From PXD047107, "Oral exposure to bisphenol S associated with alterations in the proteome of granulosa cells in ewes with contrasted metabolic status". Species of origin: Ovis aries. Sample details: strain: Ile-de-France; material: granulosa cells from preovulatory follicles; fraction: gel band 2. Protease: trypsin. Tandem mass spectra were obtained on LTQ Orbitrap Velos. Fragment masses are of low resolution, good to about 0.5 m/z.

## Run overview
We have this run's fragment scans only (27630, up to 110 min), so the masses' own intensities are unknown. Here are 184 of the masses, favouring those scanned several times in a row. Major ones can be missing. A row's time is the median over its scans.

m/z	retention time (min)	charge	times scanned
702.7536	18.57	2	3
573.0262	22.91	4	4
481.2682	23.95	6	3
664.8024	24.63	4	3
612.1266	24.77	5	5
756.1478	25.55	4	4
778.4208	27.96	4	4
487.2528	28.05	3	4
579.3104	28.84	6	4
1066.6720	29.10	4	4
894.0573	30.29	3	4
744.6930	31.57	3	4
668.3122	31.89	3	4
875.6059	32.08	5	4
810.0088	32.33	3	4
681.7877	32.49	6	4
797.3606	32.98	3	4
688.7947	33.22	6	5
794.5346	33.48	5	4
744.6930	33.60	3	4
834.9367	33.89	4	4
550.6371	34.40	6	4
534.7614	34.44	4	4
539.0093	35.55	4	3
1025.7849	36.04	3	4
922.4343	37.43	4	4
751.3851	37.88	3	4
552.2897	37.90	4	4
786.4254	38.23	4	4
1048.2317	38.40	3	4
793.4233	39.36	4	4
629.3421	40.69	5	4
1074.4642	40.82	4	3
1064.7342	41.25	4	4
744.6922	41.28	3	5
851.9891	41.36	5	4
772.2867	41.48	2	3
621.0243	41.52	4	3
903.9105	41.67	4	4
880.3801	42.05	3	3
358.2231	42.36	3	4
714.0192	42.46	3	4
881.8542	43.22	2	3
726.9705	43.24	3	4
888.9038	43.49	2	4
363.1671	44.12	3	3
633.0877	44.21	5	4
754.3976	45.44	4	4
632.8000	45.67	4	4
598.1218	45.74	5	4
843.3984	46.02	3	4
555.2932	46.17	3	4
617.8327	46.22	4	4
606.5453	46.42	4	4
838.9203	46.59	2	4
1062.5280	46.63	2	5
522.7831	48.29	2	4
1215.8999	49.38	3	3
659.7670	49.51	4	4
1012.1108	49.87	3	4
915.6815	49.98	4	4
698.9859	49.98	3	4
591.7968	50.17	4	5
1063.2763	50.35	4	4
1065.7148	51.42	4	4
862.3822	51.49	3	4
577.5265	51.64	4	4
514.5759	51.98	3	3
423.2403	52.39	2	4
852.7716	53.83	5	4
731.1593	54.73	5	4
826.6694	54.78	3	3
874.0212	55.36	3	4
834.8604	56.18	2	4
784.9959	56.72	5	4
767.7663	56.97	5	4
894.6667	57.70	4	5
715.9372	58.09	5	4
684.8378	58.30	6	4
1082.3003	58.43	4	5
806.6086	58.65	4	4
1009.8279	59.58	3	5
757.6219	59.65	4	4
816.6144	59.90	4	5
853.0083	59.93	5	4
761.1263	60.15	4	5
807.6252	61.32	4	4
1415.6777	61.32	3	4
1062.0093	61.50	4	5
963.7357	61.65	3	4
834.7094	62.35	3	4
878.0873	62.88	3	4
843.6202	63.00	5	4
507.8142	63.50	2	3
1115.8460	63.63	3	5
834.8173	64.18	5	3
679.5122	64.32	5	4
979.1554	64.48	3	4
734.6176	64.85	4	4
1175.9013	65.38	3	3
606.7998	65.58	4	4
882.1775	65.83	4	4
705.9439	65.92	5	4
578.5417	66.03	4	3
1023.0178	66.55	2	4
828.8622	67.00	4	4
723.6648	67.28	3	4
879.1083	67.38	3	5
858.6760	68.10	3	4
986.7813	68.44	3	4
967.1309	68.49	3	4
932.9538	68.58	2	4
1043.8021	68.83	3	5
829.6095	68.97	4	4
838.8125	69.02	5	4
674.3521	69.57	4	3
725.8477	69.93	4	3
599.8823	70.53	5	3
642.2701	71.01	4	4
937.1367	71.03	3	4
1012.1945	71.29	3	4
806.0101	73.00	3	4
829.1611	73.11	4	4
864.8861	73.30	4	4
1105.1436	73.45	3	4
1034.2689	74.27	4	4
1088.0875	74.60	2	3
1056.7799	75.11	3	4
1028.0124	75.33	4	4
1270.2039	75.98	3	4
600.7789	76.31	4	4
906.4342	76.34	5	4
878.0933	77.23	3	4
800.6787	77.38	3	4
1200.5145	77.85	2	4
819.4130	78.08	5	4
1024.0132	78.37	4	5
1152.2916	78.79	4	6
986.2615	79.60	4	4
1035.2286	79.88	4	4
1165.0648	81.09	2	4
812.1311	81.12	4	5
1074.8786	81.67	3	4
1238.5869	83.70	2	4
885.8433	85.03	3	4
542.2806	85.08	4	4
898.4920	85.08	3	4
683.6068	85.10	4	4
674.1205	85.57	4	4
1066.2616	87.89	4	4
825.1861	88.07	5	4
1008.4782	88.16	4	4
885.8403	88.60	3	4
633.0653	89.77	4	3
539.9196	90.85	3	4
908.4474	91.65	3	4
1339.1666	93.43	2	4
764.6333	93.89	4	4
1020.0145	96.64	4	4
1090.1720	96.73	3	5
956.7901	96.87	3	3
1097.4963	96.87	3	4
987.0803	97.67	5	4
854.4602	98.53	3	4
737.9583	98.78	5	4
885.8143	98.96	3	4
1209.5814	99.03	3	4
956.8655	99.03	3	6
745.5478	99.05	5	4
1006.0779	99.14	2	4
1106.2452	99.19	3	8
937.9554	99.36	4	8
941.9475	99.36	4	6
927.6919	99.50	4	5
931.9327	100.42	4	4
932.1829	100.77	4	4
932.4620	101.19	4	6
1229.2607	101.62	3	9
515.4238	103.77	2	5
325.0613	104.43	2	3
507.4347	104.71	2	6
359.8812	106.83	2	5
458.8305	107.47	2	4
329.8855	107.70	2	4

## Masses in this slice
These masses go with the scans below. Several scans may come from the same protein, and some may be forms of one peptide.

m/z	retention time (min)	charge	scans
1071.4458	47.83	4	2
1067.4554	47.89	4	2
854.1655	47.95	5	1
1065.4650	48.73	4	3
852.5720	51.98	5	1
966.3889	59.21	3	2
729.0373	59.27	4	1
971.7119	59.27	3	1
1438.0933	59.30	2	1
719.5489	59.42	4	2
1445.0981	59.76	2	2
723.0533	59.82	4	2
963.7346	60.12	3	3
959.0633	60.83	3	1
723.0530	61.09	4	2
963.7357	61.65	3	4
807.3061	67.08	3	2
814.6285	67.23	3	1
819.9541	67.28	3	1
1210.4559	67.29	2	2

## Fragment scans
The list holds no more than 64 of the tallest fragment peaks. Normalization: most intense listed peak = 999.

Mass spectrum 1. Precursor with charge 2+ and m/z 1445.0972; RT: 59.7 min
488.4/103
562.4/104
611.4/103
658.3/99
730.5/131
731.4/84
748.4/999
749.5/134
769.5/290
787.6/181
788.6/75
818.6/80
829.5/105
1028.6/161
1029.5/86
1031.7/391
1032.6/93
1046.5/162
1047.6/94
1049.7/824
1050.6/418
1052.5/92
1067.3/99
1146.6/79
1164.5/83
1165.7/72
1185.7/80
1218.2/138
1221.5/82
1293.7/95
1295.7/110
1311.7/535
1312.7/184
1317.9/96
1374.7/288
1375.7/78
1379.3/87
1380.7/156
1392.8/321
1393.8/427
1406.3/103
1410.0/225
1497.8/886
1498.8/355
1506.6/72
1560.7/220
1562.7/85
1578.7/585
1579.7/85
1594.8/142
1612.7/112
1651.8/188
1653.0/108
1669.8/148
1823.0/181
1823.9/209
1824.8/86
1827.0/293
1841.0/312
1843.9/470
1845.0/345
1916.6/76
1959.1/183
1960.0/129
Interpreted peaks:
- y5, 611.4
- y6-18, 730.5
- y6, 748.4
- y6 13C, 749.5
- b7-18, 769.5
- b7, 787.6
- b7 13C, 788.6
- b10-18, 1028.6
- y8-18, 1031.7
- b10, 1046.5
- b10 13C, 1047.6
- y8, 1049.7
- y8 13C, 1050.6
- y9-18, 1146.6
- y10-18, 1293.7
- y10, 1311.7
- y10 13C, 1312.7
- b13-18, 1374.7
- y24^2, 1380.7
- b13, 1392.8
- y12, 1497.8
- y12 13C, 1498.8
- b15-18, 1560.7
- b15, 1578.7
- b15 13C, 1579.7
- y13-18, 1594.8
- y13, 1612.7
- y14-18, 1651.8
- y14-18 13C, 1653.0
- y14, 1669.8
- b17-18, 1823.0
- y15-17, 1827.0
- b17, 1841.0
- y15, 1843.9
- y15 13C, 1845.0
Proposed sequence: EVVKSEDGSDC[Propionamide]GDADFDWDHTFSTR
Posterior probability: 0.90
Source protein: Fibrinogen alpha chain (FGA, A0AC11E6W8)

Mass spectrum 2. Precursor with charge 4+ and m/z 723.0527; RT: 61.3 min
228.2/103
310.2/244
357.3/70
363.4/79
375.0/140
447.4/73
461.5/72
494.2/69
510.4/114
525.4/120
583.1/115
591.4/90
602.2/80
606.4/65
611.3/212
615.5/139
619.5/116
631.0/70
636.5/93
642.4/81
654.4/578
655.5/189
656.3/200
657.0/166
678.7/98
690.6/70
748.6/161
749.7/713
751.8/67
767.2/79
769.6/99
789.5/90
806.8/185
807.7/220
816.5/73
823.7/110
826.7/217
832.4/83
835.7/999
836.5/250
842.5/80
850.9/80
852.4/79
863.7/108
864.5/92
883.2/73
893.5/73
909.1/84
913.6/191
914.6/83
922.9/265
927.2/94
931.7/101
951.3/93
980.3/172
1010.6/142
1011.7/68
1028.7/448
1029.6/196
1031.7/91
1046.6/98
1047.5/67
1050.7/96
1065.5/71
Same neutral mass as scan 1, at another charge, but 2 min later. Recurring here: that scan's b10, y5 and y6.
Interpreted peaks:
- b3-18, 310.2
- y3, 363.4
- y6^2, 375.0
- y4, 510.4
- b5-18 or y8^2, 525.4
- y9^2, 583.1
- y5, 611.3
- y15^3, 615.5
- b6-18, 654.4
- b6-18 13C, 655.5
- y10^2, 656.3
- y6, 748.6
- y12^2, 749.7
- y13^2, 806.8
- a8, 816.5
- y14^2, 835.7
- b16^2 or y7, 863.7
- b9-18 or y15-18^2, 913.6
- y15^2, 922.9
- y16^2, 980.3
- b10-18, 1028.7
- b10-18 13C, 1029.6
- b10, 1046.6
- b10 13C, 1047.5
Proposed sequence: EVVKSEDGSDC[Propionamide]GDADFDWDHTFSTR
Posterior probability: 0.90
Source protein: Fibrinogen alpha chain (FGA, A0AC11E6W8)

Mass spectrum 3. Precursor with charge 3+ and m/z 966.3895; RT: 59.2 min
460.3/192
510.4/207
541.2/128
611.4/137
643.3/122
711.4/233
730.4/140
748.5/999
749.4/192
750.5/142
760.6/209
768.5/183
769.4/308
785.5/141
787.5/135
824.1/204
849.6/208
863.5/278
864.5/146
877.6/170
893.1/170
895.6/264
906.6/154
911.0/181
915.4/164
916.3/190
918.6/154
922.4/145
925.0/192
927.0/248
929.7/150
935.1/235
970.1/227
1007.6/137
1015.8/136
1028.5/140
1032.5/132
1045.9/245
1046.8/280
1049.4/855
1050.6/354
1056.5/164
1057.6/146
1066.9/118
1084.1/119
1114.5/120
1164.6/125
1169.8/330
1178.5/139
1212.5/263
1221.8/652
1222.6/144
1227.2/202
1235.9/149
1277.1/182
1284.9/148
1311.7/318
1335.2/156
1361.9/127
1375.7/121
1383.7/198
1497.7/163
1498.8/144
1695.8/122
Compared with scan 2, the neutral mass is about 7.96 Da heavier. Recurring here: that scan's y4, y5 and y6.
Interpreted peaks:
- y4, 510.4
- y5, 611.4
- b12^2, 643.3
- y6-18, 730.4
- y6, 748.5
- b7-18, 769.4
- b7, 787.5
- y7, 863.5
- y7 13C, 864.5
- y15-18^2, 906.6
- y15^2, 915.4
- b17^2, 925.0
- y8-17, 1032.5
- y8, 1049.4
- y9, 1164.6
- y21^2, 1221.8
- y10, 1311.7
- y23^2, 1335.2
- y12, 1497.7
- y12 13C, 1498.8
Proposed sequence: EVVKSEDGSDC[Carbamidomethyl]GDADFDWDHTFSTR with a sodium ion in place of a proton (+21.982 Da); the site is not settled
Posterior probability: 0.90
Source protein: Fibrinogen alpha chain (FGA, A0AC11E6W8)

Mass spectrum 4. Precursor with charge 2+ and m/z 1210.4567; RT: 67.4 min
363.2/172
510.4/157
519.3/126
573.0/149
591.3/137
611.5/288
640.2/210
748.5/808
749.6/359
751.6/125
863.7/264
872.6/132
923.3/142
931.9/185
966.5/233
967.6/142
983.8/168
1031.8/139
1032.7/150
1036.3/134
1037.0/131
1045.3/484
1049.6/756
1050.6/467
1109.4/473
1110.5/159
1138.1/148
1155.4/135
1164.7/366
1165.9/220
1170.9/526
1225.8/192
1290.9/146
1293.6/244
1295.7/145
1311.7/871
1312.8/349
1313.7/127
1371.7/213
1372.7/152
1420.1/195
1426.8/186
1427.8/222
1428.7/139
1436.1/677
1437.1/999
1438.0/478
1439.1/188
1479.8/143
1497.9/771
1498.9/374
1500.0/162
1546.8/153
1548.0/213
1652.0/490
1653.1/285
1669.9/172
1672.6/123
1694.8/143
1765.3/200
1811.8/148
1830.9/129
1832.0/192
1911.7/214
Compared with scan 1, the neutral mass is about 469.28 Da lighter. Recurring here: scan 1's y5, y6, y8, y10, y12 and y14. Moved by the same mass: scan 1's b13 to 923.3 (b9 here), b15 to 1109.4 (b11 here), b17 to 1371.7 (b13 here).
Interpreted peaks:
- y4, 510.4
- b6, 591.3
- y5, 611.5
- y6, 748.5
- y6 13C, 749.6
- y7, 863.7
- b9, 923.3
- y18^2, 1045.3
- y8, 1049.6
- y8 13C, 1050.6
- b11, 1109.4
- b11 13C, 1110.5
- y9, 1164.7
- y9 13C, 1165.9
- y10, 1311.7
- y10 13C, 1312.8
- b13, 1371.7
- b13 13C, 1372.7
- y11, 1426.8
- y12-18, 1479.8
- y12, 1497.9
- y12 13C, 1498.9
- y14, 1669.9
- b15, 1672.6
- y15-18, 1811.8
Proposed sequence: SEDGSDC[Carbamidomethyl]GDADFDWDHTFSTR
Posterior probability: 0.99
Source protein: Fibrinogen alpha chain (FGA, A0AC11E6W8)

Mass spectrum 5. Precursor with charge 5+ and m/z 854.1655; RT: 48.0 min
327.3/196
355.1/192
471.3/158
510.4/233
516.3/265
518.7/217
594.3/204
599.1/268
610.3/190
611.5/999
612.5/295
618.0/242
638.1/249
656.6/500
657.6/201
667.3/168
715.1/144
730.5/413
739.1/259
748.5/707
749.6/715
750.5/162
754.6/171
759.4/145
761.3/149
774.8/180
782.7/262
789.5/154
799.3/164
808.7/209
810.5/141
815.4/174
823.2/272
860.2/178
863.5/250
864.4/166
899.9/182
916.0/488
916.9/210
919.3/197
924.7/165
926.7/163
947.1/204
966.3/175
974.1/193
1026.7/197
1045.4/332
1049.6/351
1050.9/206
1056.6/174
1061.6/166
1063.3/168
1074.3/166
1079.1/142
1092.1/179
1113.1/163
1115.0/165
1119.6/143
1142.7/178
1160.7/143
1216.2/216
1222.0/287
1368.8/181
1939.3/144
Interpreted peaks:
- y4, 510.4
- y5-17, 594.3
- y5, 611.5
- y5 13C, 612.5
- y10^2, 656.6
- y6-18, 730.5
- b21^3, 739.1
- y6, 748.5
- y12^2, 749.6
- b8, 810.5
- y7, 863.5
- y7 13C, 864.4
- y15^2, 926.7
- y8, 1049.6
- b20^2, 1079.1
- y29^3, 1119.6
Proposed sequence: TVTNAEGHTETTKEVVKSEDGSDC[Carbamidomethyl]GDADFDWDHTFSTR, carrying a sodium ion in place of a proton (+21.982 Da) at an undetermined site
Posterior probability: 0.40
Source protein: Fibrinogen alpha chain (FGA, A0AC11E6W8), if the peptide is right

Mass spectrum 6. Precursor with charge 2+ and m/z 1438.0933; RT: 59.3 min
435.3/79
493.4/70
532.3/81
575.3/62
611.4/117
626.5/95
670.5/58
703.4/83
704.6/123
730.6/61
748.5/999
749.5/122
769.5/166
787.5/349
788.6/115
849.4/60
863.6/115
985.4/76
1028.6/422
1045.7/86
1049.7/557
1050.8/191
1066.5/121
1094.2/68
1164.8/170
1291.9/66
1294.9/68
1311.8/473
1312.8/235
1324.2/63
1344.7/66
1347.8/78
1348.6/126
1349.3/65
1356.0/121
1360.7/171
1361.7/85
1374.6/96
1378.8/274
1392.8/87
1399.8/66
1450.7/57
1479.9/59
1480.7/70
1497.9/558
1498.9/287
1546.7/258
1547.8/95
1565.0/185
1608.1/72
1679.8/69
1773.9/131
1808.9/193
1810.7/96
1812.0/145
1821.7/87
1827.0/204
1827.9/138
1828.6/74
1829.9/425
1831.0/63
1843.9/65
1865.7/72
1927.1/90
Relative to scan 1, this peptide measures about 14.01 Da lighter. Shared peaks include scan 1's b7, y5, y6, y8, y10 and y12. Shifted by that mass: that scan's b13 to 1378.8, b15 to 1565.0, b17 to 1827.0, y15 to 1829.9.
Interpreted peaks:
- y4-17, 493.4
- y5, 611.4
- y6-18, 730.6
- y6, 748.5
- y6 13C, 749.5
- b7-18, 769.5
- b7, 787.5
- b7 13C, 788.6
- y7, 863.6
- b10-18, 1028.6
- y8, 1049.7
- y8 13C, 1050.8
- y9, 1164.8
- y10-17, 1294.9
- y10, 1311.8
- y10 13C, 1312.8
- y23^2, 1324.2
- b13-18, 1360.7
- b13-18 13C, 1361.7
- b13, 1378.8
- y12-18, 1479.9
- y12-17, 1480.7
- y12, 1497.9
- y12 13C, 1498.9
- b15, 1565.0
- b17-18, 1808.9
- y15-18, 1812.0
- b17, 1827.0
- b17 13C, 1827.9
- y15, 1829.9
- y15 13C, 1831.0
Proposed sequence: EVVKSEDGSDC[Carbamidomethyl]GDADFDWDHTFSTR
Posterior probability: 0.90
Source protein: Fibrinogen alpha chain (FGA, A0AC11E6W8)

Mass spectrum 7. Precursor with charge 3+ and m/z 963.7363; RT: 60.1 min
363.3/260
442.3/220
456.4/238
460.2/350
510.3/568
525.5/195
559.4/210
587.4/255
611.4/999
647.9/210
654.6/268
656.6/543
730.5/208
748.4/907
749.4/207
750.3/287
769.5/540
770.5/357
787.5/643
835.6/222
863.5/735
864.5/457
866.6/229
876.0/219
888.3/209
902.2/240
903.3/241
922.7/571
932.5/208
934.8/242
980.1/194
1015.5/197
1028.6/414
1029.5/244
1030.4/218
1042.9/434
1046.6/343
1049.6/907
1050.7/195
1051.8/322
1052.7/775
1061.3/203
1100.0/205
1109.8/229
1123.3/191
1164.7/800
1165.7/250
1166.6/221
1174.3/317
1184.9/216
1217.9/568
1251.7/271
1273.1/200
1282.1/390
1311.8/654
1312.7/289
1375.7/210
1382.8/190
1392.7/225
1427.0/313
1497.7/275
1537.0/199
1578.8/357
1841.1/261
The same neutral mass as scan 2, in a different charge state. Recurring here: that scan's y3, y4, y5, y6, y10^2, y14^2, y15^2 and y16^2.
Interpreted peaks:
- y3, 363.3
- b4, 456.4
- y4, 510.3
- b5-18 or y8^2, 525.5
- y5, 611.4
- b6-18, 654.6
- y10^2, 656.6
- y6-18, 730.5
- y6, 748.4
- b7-18, 769.5
- b7, 787.5
- y14^2, 835.6
- y7, 863.5
- y7 13C, 864.5
- y15^2, 922.7
- y16^2, 980.1
- b10-18, 1028.6
- b10-18 13C, 1029.5
- b10, 1046.6
- y8, 1049.6
- y8 13C, 1050.7
- y18^2, 1051.8
- y19^2, 1109.8
- y9, 1164.7
- y9 13C, 1165.7
- y20^2, 1174.3
- y21^2, 1217.9
- y10, 1311.8
- y10 13C, 1312.7
- b13-17, 1375.7
- b13, 1392.7
- y11, 1427.0
- y12, 1497.7
- b15, 1578.8
- b17, 1841.1
Proposed sequence: EVVKSEDGSDC[Propionamide]GDADFDWDHTFSTR
Posterior probability: 0.90
Source protein: Fibrinogen alpha chain (FGA, A0AC11E6W8)

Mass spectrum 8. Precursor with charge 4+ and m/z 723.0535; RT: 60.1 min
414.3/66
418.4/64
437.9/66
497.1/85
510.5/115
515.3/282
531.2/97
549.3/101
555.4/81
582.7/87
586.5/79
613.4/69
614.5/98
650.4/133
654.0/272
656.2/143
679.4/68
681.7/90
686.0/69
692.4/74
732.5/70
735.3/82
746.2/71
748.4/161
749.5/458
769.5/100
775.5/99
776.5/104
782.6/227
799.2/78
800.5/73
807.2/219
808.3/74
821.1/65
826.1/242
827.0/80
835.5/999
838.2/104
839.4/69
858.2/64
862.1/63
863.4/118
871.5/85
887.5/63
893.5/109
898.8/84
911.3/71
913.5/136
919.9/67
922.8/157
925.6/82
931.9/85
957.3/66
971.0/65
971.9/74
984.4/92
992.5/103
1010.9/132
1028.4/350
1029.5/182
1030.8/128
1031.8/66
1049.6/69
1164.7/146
Same neutral mass as scan 7, at another charge and at about the same time. The peaks in common include that scan's y4, y6, y8, y9, y14^2 and y15^2.
Interpreted peaks:
- y4, 510.5
- y16^3, 654.0
- b14^2, 732.5
- y6, 748.4
- y12^2, 749.5
- b7-18, 769.5
- y13^2, 807.2
- y14^2, 835.5
- y7 or b16^2, 863.4
- b9-18 or y15-18^2, 913.5
- y15^2, 922.8
- b10-18, 1028.4
- b10-18 13C, 1029.5
- y8, 1049.6
- y9, 1164.7
Proposed sequence: EVVKSEDGSDC[Propionamide]GDADFDWDHTFSTR
Posterior probability: 0.70
Source protein: Fibrinogen alpha chain (FGA, A0AC11E6W8), if the peptide is right

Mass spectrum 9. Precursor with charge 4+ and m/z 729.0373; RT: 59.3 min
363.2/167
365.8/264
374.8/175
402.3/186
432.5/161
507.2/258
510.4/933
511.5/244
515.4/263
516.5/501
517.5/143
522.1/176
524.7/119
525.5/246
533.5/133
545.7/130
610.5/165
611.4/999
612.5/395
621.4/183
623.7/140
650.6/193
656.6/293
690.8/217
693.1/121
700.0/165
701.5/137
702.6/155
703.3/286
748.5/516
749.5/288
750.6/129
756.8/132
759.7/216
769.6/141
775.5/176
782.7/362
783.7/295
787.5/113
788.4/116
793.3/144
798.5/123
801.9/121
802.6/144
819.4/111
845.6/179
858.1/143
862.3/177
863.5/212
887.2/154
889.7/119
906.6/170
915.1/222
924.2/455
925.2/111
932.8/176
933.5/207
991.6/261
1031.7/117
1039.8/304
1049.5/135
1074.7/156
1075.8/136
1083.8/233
Relative to scan 6, this peptide measures about 37.95 Da heavier. Recurring here: scan 6's b7, y5, y6, y7 and y8.
Interpreted peaks:
- y3, 363.2
- y4, 510.4
- y4 13C, 511.5
- b5-18 or y8^2, 525.5
- y5, 611.4
- y5 13C, 612.5
- y6, 748.5
- b7, 787.5
- b15^2, 801.9
- y7, 863.5
- y8, 1049.5
- b19^2, 1083.8
Proposed sequence: EVVKSEDGSDC[Carbamidomethyl]GDADFDWDHTFSTR plus a potassium ion in place of a proton (+37.956 Da), site not determined
Posterior probability: 0.90
Source protein: Fibrinogen alpha chain (FGA, A0AC11E6W8)

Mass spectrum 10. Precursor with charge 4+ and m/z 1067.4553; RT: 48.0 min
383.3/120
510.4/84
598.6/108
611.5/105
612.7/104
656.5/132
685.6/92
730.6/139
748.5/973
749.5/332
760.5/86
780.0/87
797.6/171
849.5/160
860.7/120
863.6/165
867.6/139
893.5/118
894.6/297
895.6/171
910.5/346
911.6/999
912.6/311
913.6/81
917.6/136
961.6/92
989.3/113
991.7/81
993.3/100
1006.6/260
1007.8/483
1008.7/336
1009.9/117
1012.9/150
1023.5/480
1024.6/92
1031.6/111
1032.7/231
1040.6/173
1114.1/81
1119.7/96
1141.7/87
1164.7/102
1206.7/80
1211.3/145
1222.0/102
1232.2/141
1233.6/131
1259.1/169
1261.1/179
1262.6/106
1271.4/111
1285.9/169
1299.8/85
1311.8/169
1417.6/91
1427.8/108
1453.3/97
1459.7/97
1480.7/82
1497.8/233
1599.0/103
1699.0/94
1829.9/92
Relative to scan 3, this peptide measures about 1369.65 Da heavier. Shared peaks include scan 3's y4, y5, y6, y7, y9, y10 and y12.
Interpreted peaks:
- y4, 510.4
- y5, 611.5
- b7-17 or y10^2, 656.5
- y6-18, 730.6
- y6, 748.5
- y6 13C, 749.5
- b16^2, 849.5
- y7, 863.6
- b9-18, 893.5
- b9-17, 894.6
- b9-17 13C, 895.6
- b9, 911.6
- b9 13C, 912.6
- y8-18, 1031.6
- b19^2, 1032.7
- b10, 1040.6
- y29^3, 1119.7
- b11, 1141.7
- y9, 1164.7
- y33^3, 1261.1
- y22^2, 1285.9
- b24^2, 1299.8
- y10, 1311.8
- y12-17, 1480.7
- y12, 1497.8
- b15, 1599.0
- y15, 1829.9
Proposed sequence: TVTNAEGHTETTKEVVKSEDGSDC[Carbamidomethyl]GDADFDWDHTFSTR + a sodium ion in place of a proton (+21.982 Da) (site open)
Posterior probability: 0.90
Source protein: Fibrinogen alpha chain (FGA, A0AC11E6W8)

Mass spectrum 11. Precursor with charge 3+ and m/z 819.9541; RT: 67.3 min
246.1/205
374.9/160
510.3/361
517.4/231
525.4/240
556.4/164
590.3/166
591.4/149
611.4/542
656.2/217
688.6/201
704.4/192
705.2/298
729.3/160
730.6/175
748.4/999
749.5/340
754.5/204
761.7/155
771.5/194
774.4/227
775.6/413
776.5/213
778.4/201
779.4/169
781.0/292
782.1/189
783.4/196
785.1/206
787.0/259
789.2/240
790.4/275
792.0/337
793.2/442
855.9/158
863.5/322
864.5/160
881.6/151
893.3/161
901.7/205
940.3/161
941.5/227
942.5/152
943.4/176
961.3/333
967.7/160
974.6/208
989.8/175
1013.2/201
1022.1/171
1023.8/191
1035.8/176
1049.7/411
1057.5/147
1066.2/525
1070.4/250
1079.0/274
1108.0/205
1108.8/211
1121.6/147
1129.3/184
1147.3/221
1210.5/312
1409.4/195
Against scan 4, the neutral mass is about 37.94 Da heavier. The peaks in common include scan 4's y4, y5, y6, y7 and y8. Moved by the same mass: scan 4's b9 to 961.3, b11 to 1147.3, b13 to 1409.4.
Interpreted peaks:
- y6^2, 374.9
- y4, 510.3
- y8^2, 525.4
- y5, 611.4
- b13^2, 705.2
- y6, 748.4
- b7, 789.2
- b15^2, 855.9
- y7, 863.5
- y7 13C, 864.5
- b9, 961.3
- y8, 1049.7
- y19^2, 1121.6
- b11, 1147.3
- b13, 1409.4
Proposed sequence: SEDGSDC[Carbamidomethyl]GDADFDWDHTFSTR with a calcium ion in place of two protons (+37.947 Da) (unlocalised)
Posterior probability: 0.90
Source protein: Fibrinogen alpha chain (FGA, A0AC11E6W8)

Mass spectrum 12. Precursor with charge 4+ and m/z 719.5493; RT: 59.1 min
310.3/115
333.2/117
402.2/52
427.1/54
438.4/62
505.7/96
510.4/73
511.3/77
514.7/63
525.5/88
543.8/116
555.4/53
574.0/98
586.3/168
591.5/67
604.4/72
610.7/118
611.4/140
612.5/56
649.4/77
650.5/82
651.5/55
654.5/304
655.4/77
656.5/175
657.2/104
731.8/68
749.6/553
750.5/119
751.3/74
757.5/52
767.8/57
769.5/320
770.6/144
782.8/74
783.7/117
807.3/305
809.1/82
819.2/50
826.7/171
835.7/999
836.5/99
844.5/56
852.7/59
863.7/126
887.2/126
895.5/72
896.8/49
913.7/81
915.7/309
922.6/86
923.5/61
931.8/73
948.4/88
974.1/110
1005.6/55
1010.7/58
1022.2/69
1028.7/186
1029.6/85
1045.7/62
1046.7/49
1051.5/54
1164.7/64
Same neutral mass as scan 6, in a different charge state and at about the same time. Shared peaks include scan 6's y5, y7 and y9.
Interpreted peaks:
- b3-18, 310.3
- y4, 510.4
- b5-18 or y8^2, 525.5
- y5, 611.4
- y5 13C, 612.5
- b6-18, 654.5
- b6-18 13C, 655.4
- y10^2, 656.5
- y12^2, 749.6
- b7-18, 769.5
- y13^2, 807.3
- b8-18 or y14-18^2, 826.7
- y14^2, 835.7
- b8, 844.5
- y7, 863.7
- b9-18, 913.7
- y15^2, 915.7
- b9, 931.8
- b10-18, 1028.7
- b10-18 13C, 1029.6
- y9, 1164.7
Proposed sequence: EVVKSEDGSDC[Carbamidomethyl]GDADFDWDHTFSTR
Posterior probability: 0.99
Source protein: Fibrinogen alpha chain (FGA, A0AC11E6W8)

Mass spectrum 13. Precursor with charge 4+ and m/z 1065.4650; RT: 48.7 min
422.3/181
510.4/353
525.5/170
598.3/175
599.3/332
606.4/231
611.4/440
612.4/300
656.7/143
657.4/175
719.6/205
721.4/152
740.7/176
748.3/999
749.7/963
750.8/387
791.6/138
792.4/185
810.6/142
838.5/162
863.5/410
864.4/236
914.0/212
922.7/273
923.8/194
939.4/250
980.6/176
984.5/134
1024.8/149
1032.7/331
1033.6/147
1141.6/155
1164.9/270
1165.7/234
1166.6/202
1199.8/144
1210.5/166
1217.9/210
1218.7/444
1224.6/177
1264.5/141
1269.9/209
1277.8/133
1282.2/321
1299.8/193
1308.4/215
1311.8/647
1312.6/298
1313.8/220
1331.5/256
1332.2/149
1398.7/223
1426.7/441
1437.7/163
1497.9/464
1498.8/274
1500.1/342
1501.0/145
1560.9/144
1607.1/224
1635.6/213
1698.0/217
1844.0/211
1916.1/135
Interpreted peaks: none
Proposed sequence: none found

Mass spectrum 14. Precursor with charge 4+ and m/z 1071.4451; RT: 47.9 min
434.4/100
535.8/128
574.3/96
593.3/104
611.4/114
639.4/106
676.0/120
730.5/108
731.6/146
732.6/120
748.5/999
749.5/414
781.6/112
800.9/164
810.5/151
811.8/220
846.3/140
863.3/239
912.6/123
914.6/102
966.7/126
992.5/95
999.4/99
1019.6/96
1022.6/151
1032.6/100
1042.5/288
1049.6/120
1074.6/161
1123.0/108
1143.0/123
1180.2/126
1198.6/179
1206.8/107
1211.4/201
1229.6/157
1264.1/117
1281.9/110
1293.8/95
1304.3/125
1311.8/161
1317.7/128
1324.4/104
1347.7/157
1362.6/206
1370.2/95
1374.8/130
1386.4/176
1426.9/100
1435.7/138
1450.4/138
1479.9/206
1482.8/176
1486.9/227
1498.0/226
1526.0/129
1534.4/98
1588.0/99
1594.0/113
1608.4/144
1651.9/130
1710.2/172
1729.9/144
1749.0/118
Interpreted peaks:
- y5, 611.4
- y6-18, 730.5
- y6, 748.5
- y6 13C, 749.5
- b8, 810.5
- b10-18, 1022.6
- y8-17, 1032.6
- y8, 1049.6
- y21^2, 1229.6
- y22^2, 1293.8
- y10, 1311.8
- y11, 1426.9
- b14-17, 1482.8
- b28^2, 1486.9
Proposed sequence: TVTNAEGHTETTKEVVKSEDGSDC[Carbamidomethyl]GDADFDWDHTFSTR and a calcium ion in place of two protons (+37.947 Da), position not fixed by the fragments
Posterior probability: 0.40
Source protein: Fibrinogen alpha chain (FGA, A0AC11E6W8), if the peptide is right

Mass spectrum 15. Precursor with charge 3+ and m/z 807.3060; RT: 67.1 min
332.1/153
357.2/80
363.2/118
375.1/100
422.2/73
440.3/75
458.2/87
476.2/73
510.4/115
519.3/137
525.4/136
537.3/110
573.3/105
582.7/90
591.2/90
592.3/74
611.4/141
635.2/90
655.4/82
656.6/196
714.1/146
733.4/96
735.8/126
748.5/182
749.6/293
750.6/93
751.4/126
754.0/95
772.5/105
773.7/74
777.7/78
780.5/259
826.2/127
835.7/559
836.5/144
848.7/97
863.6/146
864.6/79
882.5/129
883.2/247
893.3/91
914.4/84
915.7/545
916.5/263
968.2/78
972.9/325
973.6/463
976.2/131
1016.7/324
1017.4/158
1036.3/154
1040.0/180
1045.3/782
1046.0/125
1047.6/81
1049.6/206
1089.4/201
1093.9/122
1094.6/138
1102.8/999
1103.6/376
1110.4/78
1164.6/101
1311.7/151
Same neutral mass as scan 4, at another charge and at about the same time. Recurring here: scan 4's y4, y5, y6, y7, y8, y9, y10 and y18^2.
Interpreted peaks:
- b3, 332.1
- y3, 363.2
- b5-18, 458.2
- b5, 476.2
- y4, 510.4
- y8^2, 525.4
- b6-18, 573.3
- b6, 591.2
- y5, 611.4
- y10^2, 656.6
- y11^2, 714.1
- b7-18, 733.4
- y6, 748.5
- y12^2, 749.6
- b7, 751.4
- y14^2, 835.7
- y7, 863.6
- y7 13C, 864.6
- y15^2, 915.7
- y16^2, 972.9
- y17^2, 1016.7
- y18^2, 1045.3
- y8, 1049.6
- y19^2, 1102.8
- y9, 1164.6
- y10, 1311.7
Proposed sequence: SEDGSDC[Carbamidomethyl]GDADFDWDHTFSTR
Posterior probability: 0.99
Source protein: Fibrinogen alpha chain (FGA, A0AC11E6W8)

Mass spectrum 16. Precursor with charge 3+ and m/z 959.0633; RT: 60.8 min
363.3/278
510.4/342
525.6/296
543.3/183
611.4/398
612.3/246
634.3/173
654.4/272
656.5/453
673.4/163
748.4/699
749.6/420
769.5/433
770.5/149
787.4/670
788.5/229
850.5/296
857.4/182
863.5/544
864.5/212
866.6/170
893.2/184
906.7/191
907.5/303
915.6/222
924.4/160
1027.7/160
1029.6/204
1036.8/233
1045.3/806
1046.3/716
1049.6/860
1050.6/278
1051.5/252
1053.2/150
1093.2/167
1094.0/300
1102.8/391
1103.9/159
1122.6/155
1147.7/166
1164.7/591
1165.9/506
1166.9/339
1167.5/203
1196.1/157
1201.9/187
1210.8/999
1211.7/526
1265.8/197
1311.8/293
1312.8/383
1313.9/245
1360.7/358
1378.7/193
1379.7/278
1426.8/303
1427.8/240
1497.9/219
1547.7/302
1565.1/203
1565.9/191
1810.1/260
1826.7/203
The same neutral mass as scan 12, at another charge, but 2 min later. The peaks in common include that scan's y4, y5, y7, y9, y10^2 and y15^2.
Interpreted peaks:
- y3, 363.3
- y4, 510.4
- b5, 543.3
- y5, 611.4
- b6-18, 654.4
- y10^2, 656.5
- y6, 748.4
- b7-18, 769.5
- b7-18 13C, 770.5
- b7, 787.4
- b7 13C, 788.5
- y22^3, 850.5
- y7, 863.5
- y7 13C, 864.5
- y15^2, 915.6
- b10-17, 1029.6
- y18^2, 1045.3
- y8, 1049.6
- y8 13C, 1050.6
- y19^2, 1102.8
- y9-17, 1147.7
- y9, 1164.7
- y9 13C, 1165.9
- y21^2, 1210.8
- y22-18^2, 1265.8
- y10, 1311.8
- b13, 1378.7
- y11, 1426.8
- y11 13C, 1427.8
- y12, 1497.9
- b17, 1826.7
Proposed sequence: EVVKSEDGSDC[Carbamidomethyl]GDADFDWDHTFSTR
Posterior probability: 0.99
Source protein: Fibrinogen alpha chain (FGA, A0AC11E6W8)

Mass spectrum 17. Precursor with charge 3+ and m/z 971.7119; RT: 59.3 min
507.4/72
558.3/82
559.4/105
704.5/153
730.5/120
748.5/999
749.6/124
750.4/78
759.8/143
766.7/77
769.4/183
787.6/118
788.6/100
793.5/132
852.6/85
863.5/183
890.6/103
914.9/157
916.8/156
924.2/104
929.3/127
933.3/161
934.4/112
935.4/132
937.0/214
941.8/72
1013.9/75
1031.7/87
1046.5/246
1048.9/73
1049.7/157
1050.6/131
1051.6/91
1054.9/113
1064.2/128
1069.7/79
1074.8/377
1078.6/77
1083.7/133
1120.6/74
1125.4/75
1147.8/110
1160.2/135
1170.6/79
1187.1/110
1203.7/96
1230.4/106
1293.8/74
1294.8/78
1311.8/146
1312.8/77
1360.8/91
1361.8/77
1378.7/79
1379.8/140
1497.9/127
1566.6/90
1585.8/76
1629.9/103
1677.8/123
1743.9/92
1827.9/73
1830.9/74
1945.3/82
Interpreted peaks: none
Proposed sequence: unidentified

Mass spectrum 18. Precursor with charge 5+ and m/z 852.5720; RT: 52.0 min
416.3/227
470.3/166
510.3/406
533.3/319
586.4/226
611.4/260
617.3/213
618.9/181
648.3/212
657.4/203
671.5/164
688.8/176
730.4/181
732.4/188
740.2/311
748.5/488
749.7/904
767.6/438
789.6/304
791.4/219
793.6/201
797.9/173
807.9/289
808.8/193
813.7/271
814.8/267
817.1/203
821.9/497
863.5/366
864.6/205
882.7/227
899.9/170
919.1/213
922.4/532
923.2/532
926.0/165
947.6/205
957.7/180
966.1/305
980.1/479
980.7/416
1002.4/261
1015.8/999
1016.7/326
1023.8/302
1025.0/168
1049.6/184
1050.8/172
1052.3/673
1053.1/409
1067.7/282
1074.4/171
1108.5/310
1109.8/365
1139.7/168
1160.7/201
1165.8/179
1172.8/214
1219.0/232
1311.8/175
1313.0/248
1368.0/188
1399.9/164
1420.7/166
Interpreted peaks: none
Proposed sequence: not identified

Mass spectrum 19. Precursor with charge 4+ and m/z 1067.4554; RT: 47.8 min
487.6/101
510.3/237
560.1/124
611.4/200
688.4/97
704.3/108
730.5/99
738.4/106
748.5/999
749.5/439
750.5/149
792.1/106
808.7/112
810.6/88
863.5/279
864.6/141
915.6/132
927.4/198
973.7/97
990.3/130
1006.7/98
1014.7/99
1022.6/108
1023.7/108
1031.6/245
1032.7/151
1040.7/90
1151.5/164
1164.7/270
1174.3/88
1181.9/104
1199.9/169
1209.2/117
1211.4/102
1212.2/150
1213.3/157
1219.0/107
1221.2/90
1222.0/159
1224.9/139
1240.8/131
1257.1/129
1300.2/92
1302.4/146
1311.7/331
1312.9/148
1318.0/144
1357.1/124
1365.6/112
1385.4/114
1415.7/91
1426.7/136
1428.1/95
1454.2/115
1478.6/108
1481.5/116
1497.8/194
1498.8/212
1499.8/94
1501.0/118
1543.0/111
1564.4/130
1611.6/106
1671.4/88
Interpreted peaks:
- y4, 510.3
- y5, 611.4
- y6-18, 730.5
- y6, 748.5
- y6 13C, 749.5
- y7, 863.5
- y7 13C, 864.6
- y15^2, 915.6
- b10-18, 1022.6
- b19-18^2, 1023.7
- y8-18, 1031.6
- y9, 1164.7
- y10, 1311.7
- y10 13C, 1312.9
- y11, 1426.7
- b28^2, 1478.6
- y12, 1497.8
- y12 13C, 1498.8
Proposed sequence: TVTNAEGHTETTKEVVKSEDGSDC[Carbamidomethyl]GDADFDWDHTFSTR plus a sodium ion in place of a proton (+21.982 Da), site not determined
Posterior probability: 0.40
Source protein: Fibrinogen alpha chain (FGA, A0AC11E6W8), if the peptide is right

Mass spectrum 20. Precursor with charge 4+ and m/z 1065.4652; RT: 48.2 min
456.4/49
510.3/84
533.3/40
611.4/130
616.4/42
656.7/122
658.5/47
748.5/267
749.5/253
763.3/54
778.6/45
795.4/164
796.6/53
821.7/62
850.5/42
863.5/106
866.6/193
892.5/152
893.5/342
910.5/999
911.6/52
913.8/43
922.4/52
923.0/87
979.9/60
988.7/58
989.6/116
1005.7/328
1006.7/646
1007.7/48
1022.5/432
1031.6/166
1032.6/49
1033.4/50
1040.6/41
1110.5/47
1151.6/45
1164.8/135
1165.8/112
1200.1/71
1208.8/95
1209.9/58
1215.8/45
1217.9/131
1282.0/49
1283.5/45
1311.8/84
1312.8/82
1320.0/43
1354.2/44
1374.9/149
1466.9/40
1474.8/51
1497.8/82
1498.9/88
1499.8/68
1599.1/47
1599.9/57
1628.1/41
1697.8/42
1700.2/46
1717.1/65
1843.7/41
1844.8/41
Interpreted peaks: none
Proposed sequence: none found

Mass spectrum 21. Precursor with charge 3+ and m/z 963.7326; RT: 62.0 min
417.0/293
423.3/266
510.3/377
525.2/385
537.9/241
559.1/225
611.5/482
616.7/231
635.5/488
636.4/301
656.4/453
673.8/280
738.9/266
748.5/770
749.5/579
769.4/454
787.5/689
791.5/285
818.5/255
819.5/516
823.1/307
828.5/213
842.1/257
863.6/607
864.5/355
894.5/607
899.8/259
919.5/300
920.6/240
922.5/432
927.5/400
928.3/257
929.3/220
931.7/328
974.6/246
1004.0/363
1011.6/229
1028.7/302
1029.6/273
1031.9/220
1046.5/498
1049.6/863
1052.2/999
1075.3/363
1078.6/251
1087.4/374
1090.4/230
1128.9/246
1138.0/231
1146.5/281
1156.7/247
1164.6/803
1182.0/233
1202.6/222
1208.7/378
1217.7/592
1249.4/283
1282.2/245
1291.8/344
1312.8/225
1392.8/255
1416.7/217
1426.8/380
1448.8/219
Interpreted peaks: none
Proposed sequence: none found

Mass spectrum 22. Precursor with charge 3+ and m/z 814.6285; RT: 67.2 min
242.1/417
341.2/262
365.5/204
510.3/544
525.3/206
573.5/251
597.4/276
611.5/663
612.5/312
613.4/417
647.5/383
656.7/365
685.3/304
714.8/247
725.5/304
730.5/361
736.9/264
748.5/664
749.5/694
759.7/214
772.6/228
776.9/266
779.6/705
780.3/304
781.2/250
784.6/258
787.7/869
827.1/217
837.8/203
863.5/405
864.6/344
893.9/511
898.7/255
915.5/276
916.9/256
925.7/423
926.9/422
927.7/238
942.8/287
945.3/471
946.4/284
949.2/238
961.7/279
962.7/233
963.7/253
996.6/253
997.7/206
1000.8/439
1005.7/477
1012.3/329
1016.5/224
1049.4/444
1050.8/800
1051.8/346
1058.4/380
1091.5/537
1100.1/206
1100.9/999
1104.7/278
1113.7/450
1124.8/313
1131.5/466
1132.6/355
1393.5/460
Against scan 4, the neutral mass is about 21.96 Da heavier. Shared peaks include that scan's y4, y5, y6, y7 and y8. Moved by the same mass: scan 4's b6 to 613.4, b9 to 945.3, b11 to 1131.5, b13 to 1393.5.
Interpreted peaks:
- y4, 510.3
- y8^2, 525.3
- y5, 611.5
- y5 13C, 612.5
- b6, 613.4
- y10^2, 656.7
- y6, 748.5
- y12^2, 749.5
- y7, 863.5
- y15^2, 915.5
- b9, 945.3
- b9 13C, 946.4
- y17^2 or b10, 1016.5
- y8, 1049.4
- y19^2, 1113.7
- b11, 1131.5
- b11 13C, 1132.6
- b13, 1393.5
Proposed sequence: SEDGSDC[Carbamidomethyl]GDADFDWDHTFSTR with a sodium ion in place of a proton (+21.982 Da) (unlocalised)
Posterior probability: 0.90
Source protein: Fibrinogen alpha chain (FGA, A0AC11E6W8)

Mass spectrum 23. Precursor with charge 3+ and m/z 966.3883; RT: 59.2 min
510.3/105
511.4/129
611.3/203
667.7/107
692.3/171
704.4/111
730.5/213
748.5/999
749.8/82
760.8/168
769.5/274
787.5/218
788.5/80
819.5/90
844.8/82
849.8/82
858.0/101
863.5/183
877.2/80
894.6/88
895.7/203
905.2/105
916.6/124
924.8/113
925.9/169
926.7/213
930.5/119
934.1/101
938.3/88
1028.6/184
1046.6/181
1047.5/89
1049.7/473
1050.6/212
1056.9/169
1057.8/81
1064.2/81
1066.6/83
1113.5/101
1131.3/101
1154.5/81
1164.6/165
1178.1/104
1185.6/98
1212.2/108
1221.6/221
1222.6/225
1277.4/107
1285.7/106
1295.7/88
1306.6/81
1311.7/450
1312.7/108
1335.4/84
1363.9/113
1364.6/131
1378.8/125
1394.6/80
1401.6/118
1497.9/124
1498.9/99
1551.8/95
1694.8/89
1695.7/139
Interpreted peaks: none
Proposed sequence: no reliable match

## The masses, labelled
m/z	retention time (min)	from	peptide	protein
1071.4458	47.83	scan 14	TVTNAEGHTETTKEVVKSEDGSDC[Carbamidomethyl]GDADFDWDHTFSTR and a calcium ion in place of two protons (+37.947 Da), position not fixed by the fragments (only a guess)	FGA, if the peptide is right
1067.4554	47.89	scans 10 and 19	TVTNAEGHTETTKEVVKSEDGSDC[Carbamidomethyl]GDADFDWDHTFSTR + a sodium ion in place of a proton (+21.982 Da) (site open)	FGA
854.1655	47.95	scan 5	TVTNAEGHTETTKEVVKSEDGSDC[Carbamidomethyl]GDADFDWDHTFSTR with a sodium ion in place of a proton (+21.982 Da); the site is not settled (only a guess)	FGA, if the peptide is right
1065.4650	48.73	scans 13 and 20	unknown	-
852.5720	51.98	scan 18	unknown	-
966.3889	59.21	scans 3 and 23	EVVKSEDGSDC[Carbamidomethyl]GDADFDWDHTFSTR plus a sodium ion in place of a proton (+21.982 Da), site not determined	FGA
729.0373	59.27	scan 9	EVVKSEDGSDC[Carbamidomethyl]GDADFDWDHTFSTR and a potassium ion in place of a proton (+37.956 Da), position not fixed by the fragments	FGA
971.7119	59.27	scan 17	unknown	-
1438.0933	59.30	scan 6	EVVKSEDGSDC[Carbamidomethyl]GDADFDWDHTFSTR	FGA
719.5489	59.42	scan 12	EVVKSEDGSDC[Carbamidomethyl]GDADFDWDHTFSTR	FGA
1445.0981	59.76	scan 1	EVVKSEDGSDC[Propionamide]GDADFDWDHTFSTR	FGA
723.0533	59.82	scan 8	EVVKSEDGSDC[Propionamide]GDADFDWDHTFSTR (uncertain)	FGA, if the peptide is right
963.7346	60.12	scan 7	EVVKSEDGSDC[Propionamide]GDADFDWDHTFSTR	FGA
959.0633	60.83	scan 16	EVVKSEDGSDC[Carbamidomethyl]GDADFDWDHTFSTR	FGA
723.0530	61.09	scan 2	EVVKSEDGSDC[Propionamide]GDADFDWDHTFSTR	FGA
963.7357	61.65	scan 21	unknown	-
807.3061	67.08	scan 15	SEDGSDC[Carbamidomethyl]GDADFDWDHTFSTR	FGA
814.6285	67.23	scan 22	SEDGSDC[Carbamidomethyl]GDADFDWDHTFSTR + a sodium ion in place of a proton (+21.982 Da) (site open)	FGA
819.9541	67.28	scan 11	SEDGSDC[Carbamidomethyl]GDADFDWDHTFSTR + a calcium ion in place of two protons (+37.947 Da) (site open)	FGA
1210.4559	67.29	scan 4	SEDGSDC[Carbamidomethyl]GDADFDWDHTFSTR	FGA

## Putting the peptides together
- Scans 1, 2, 3, 4, 6, 7, 9, 10, 11, 12, 15, 16 and 22: 3 peptides of Fibrinogen alpha chain (FGA, A0AC11E6W8). These scans cover residues 489-526 of its 864 residues. Scans 5, 8, 14 and 19 may belong here too.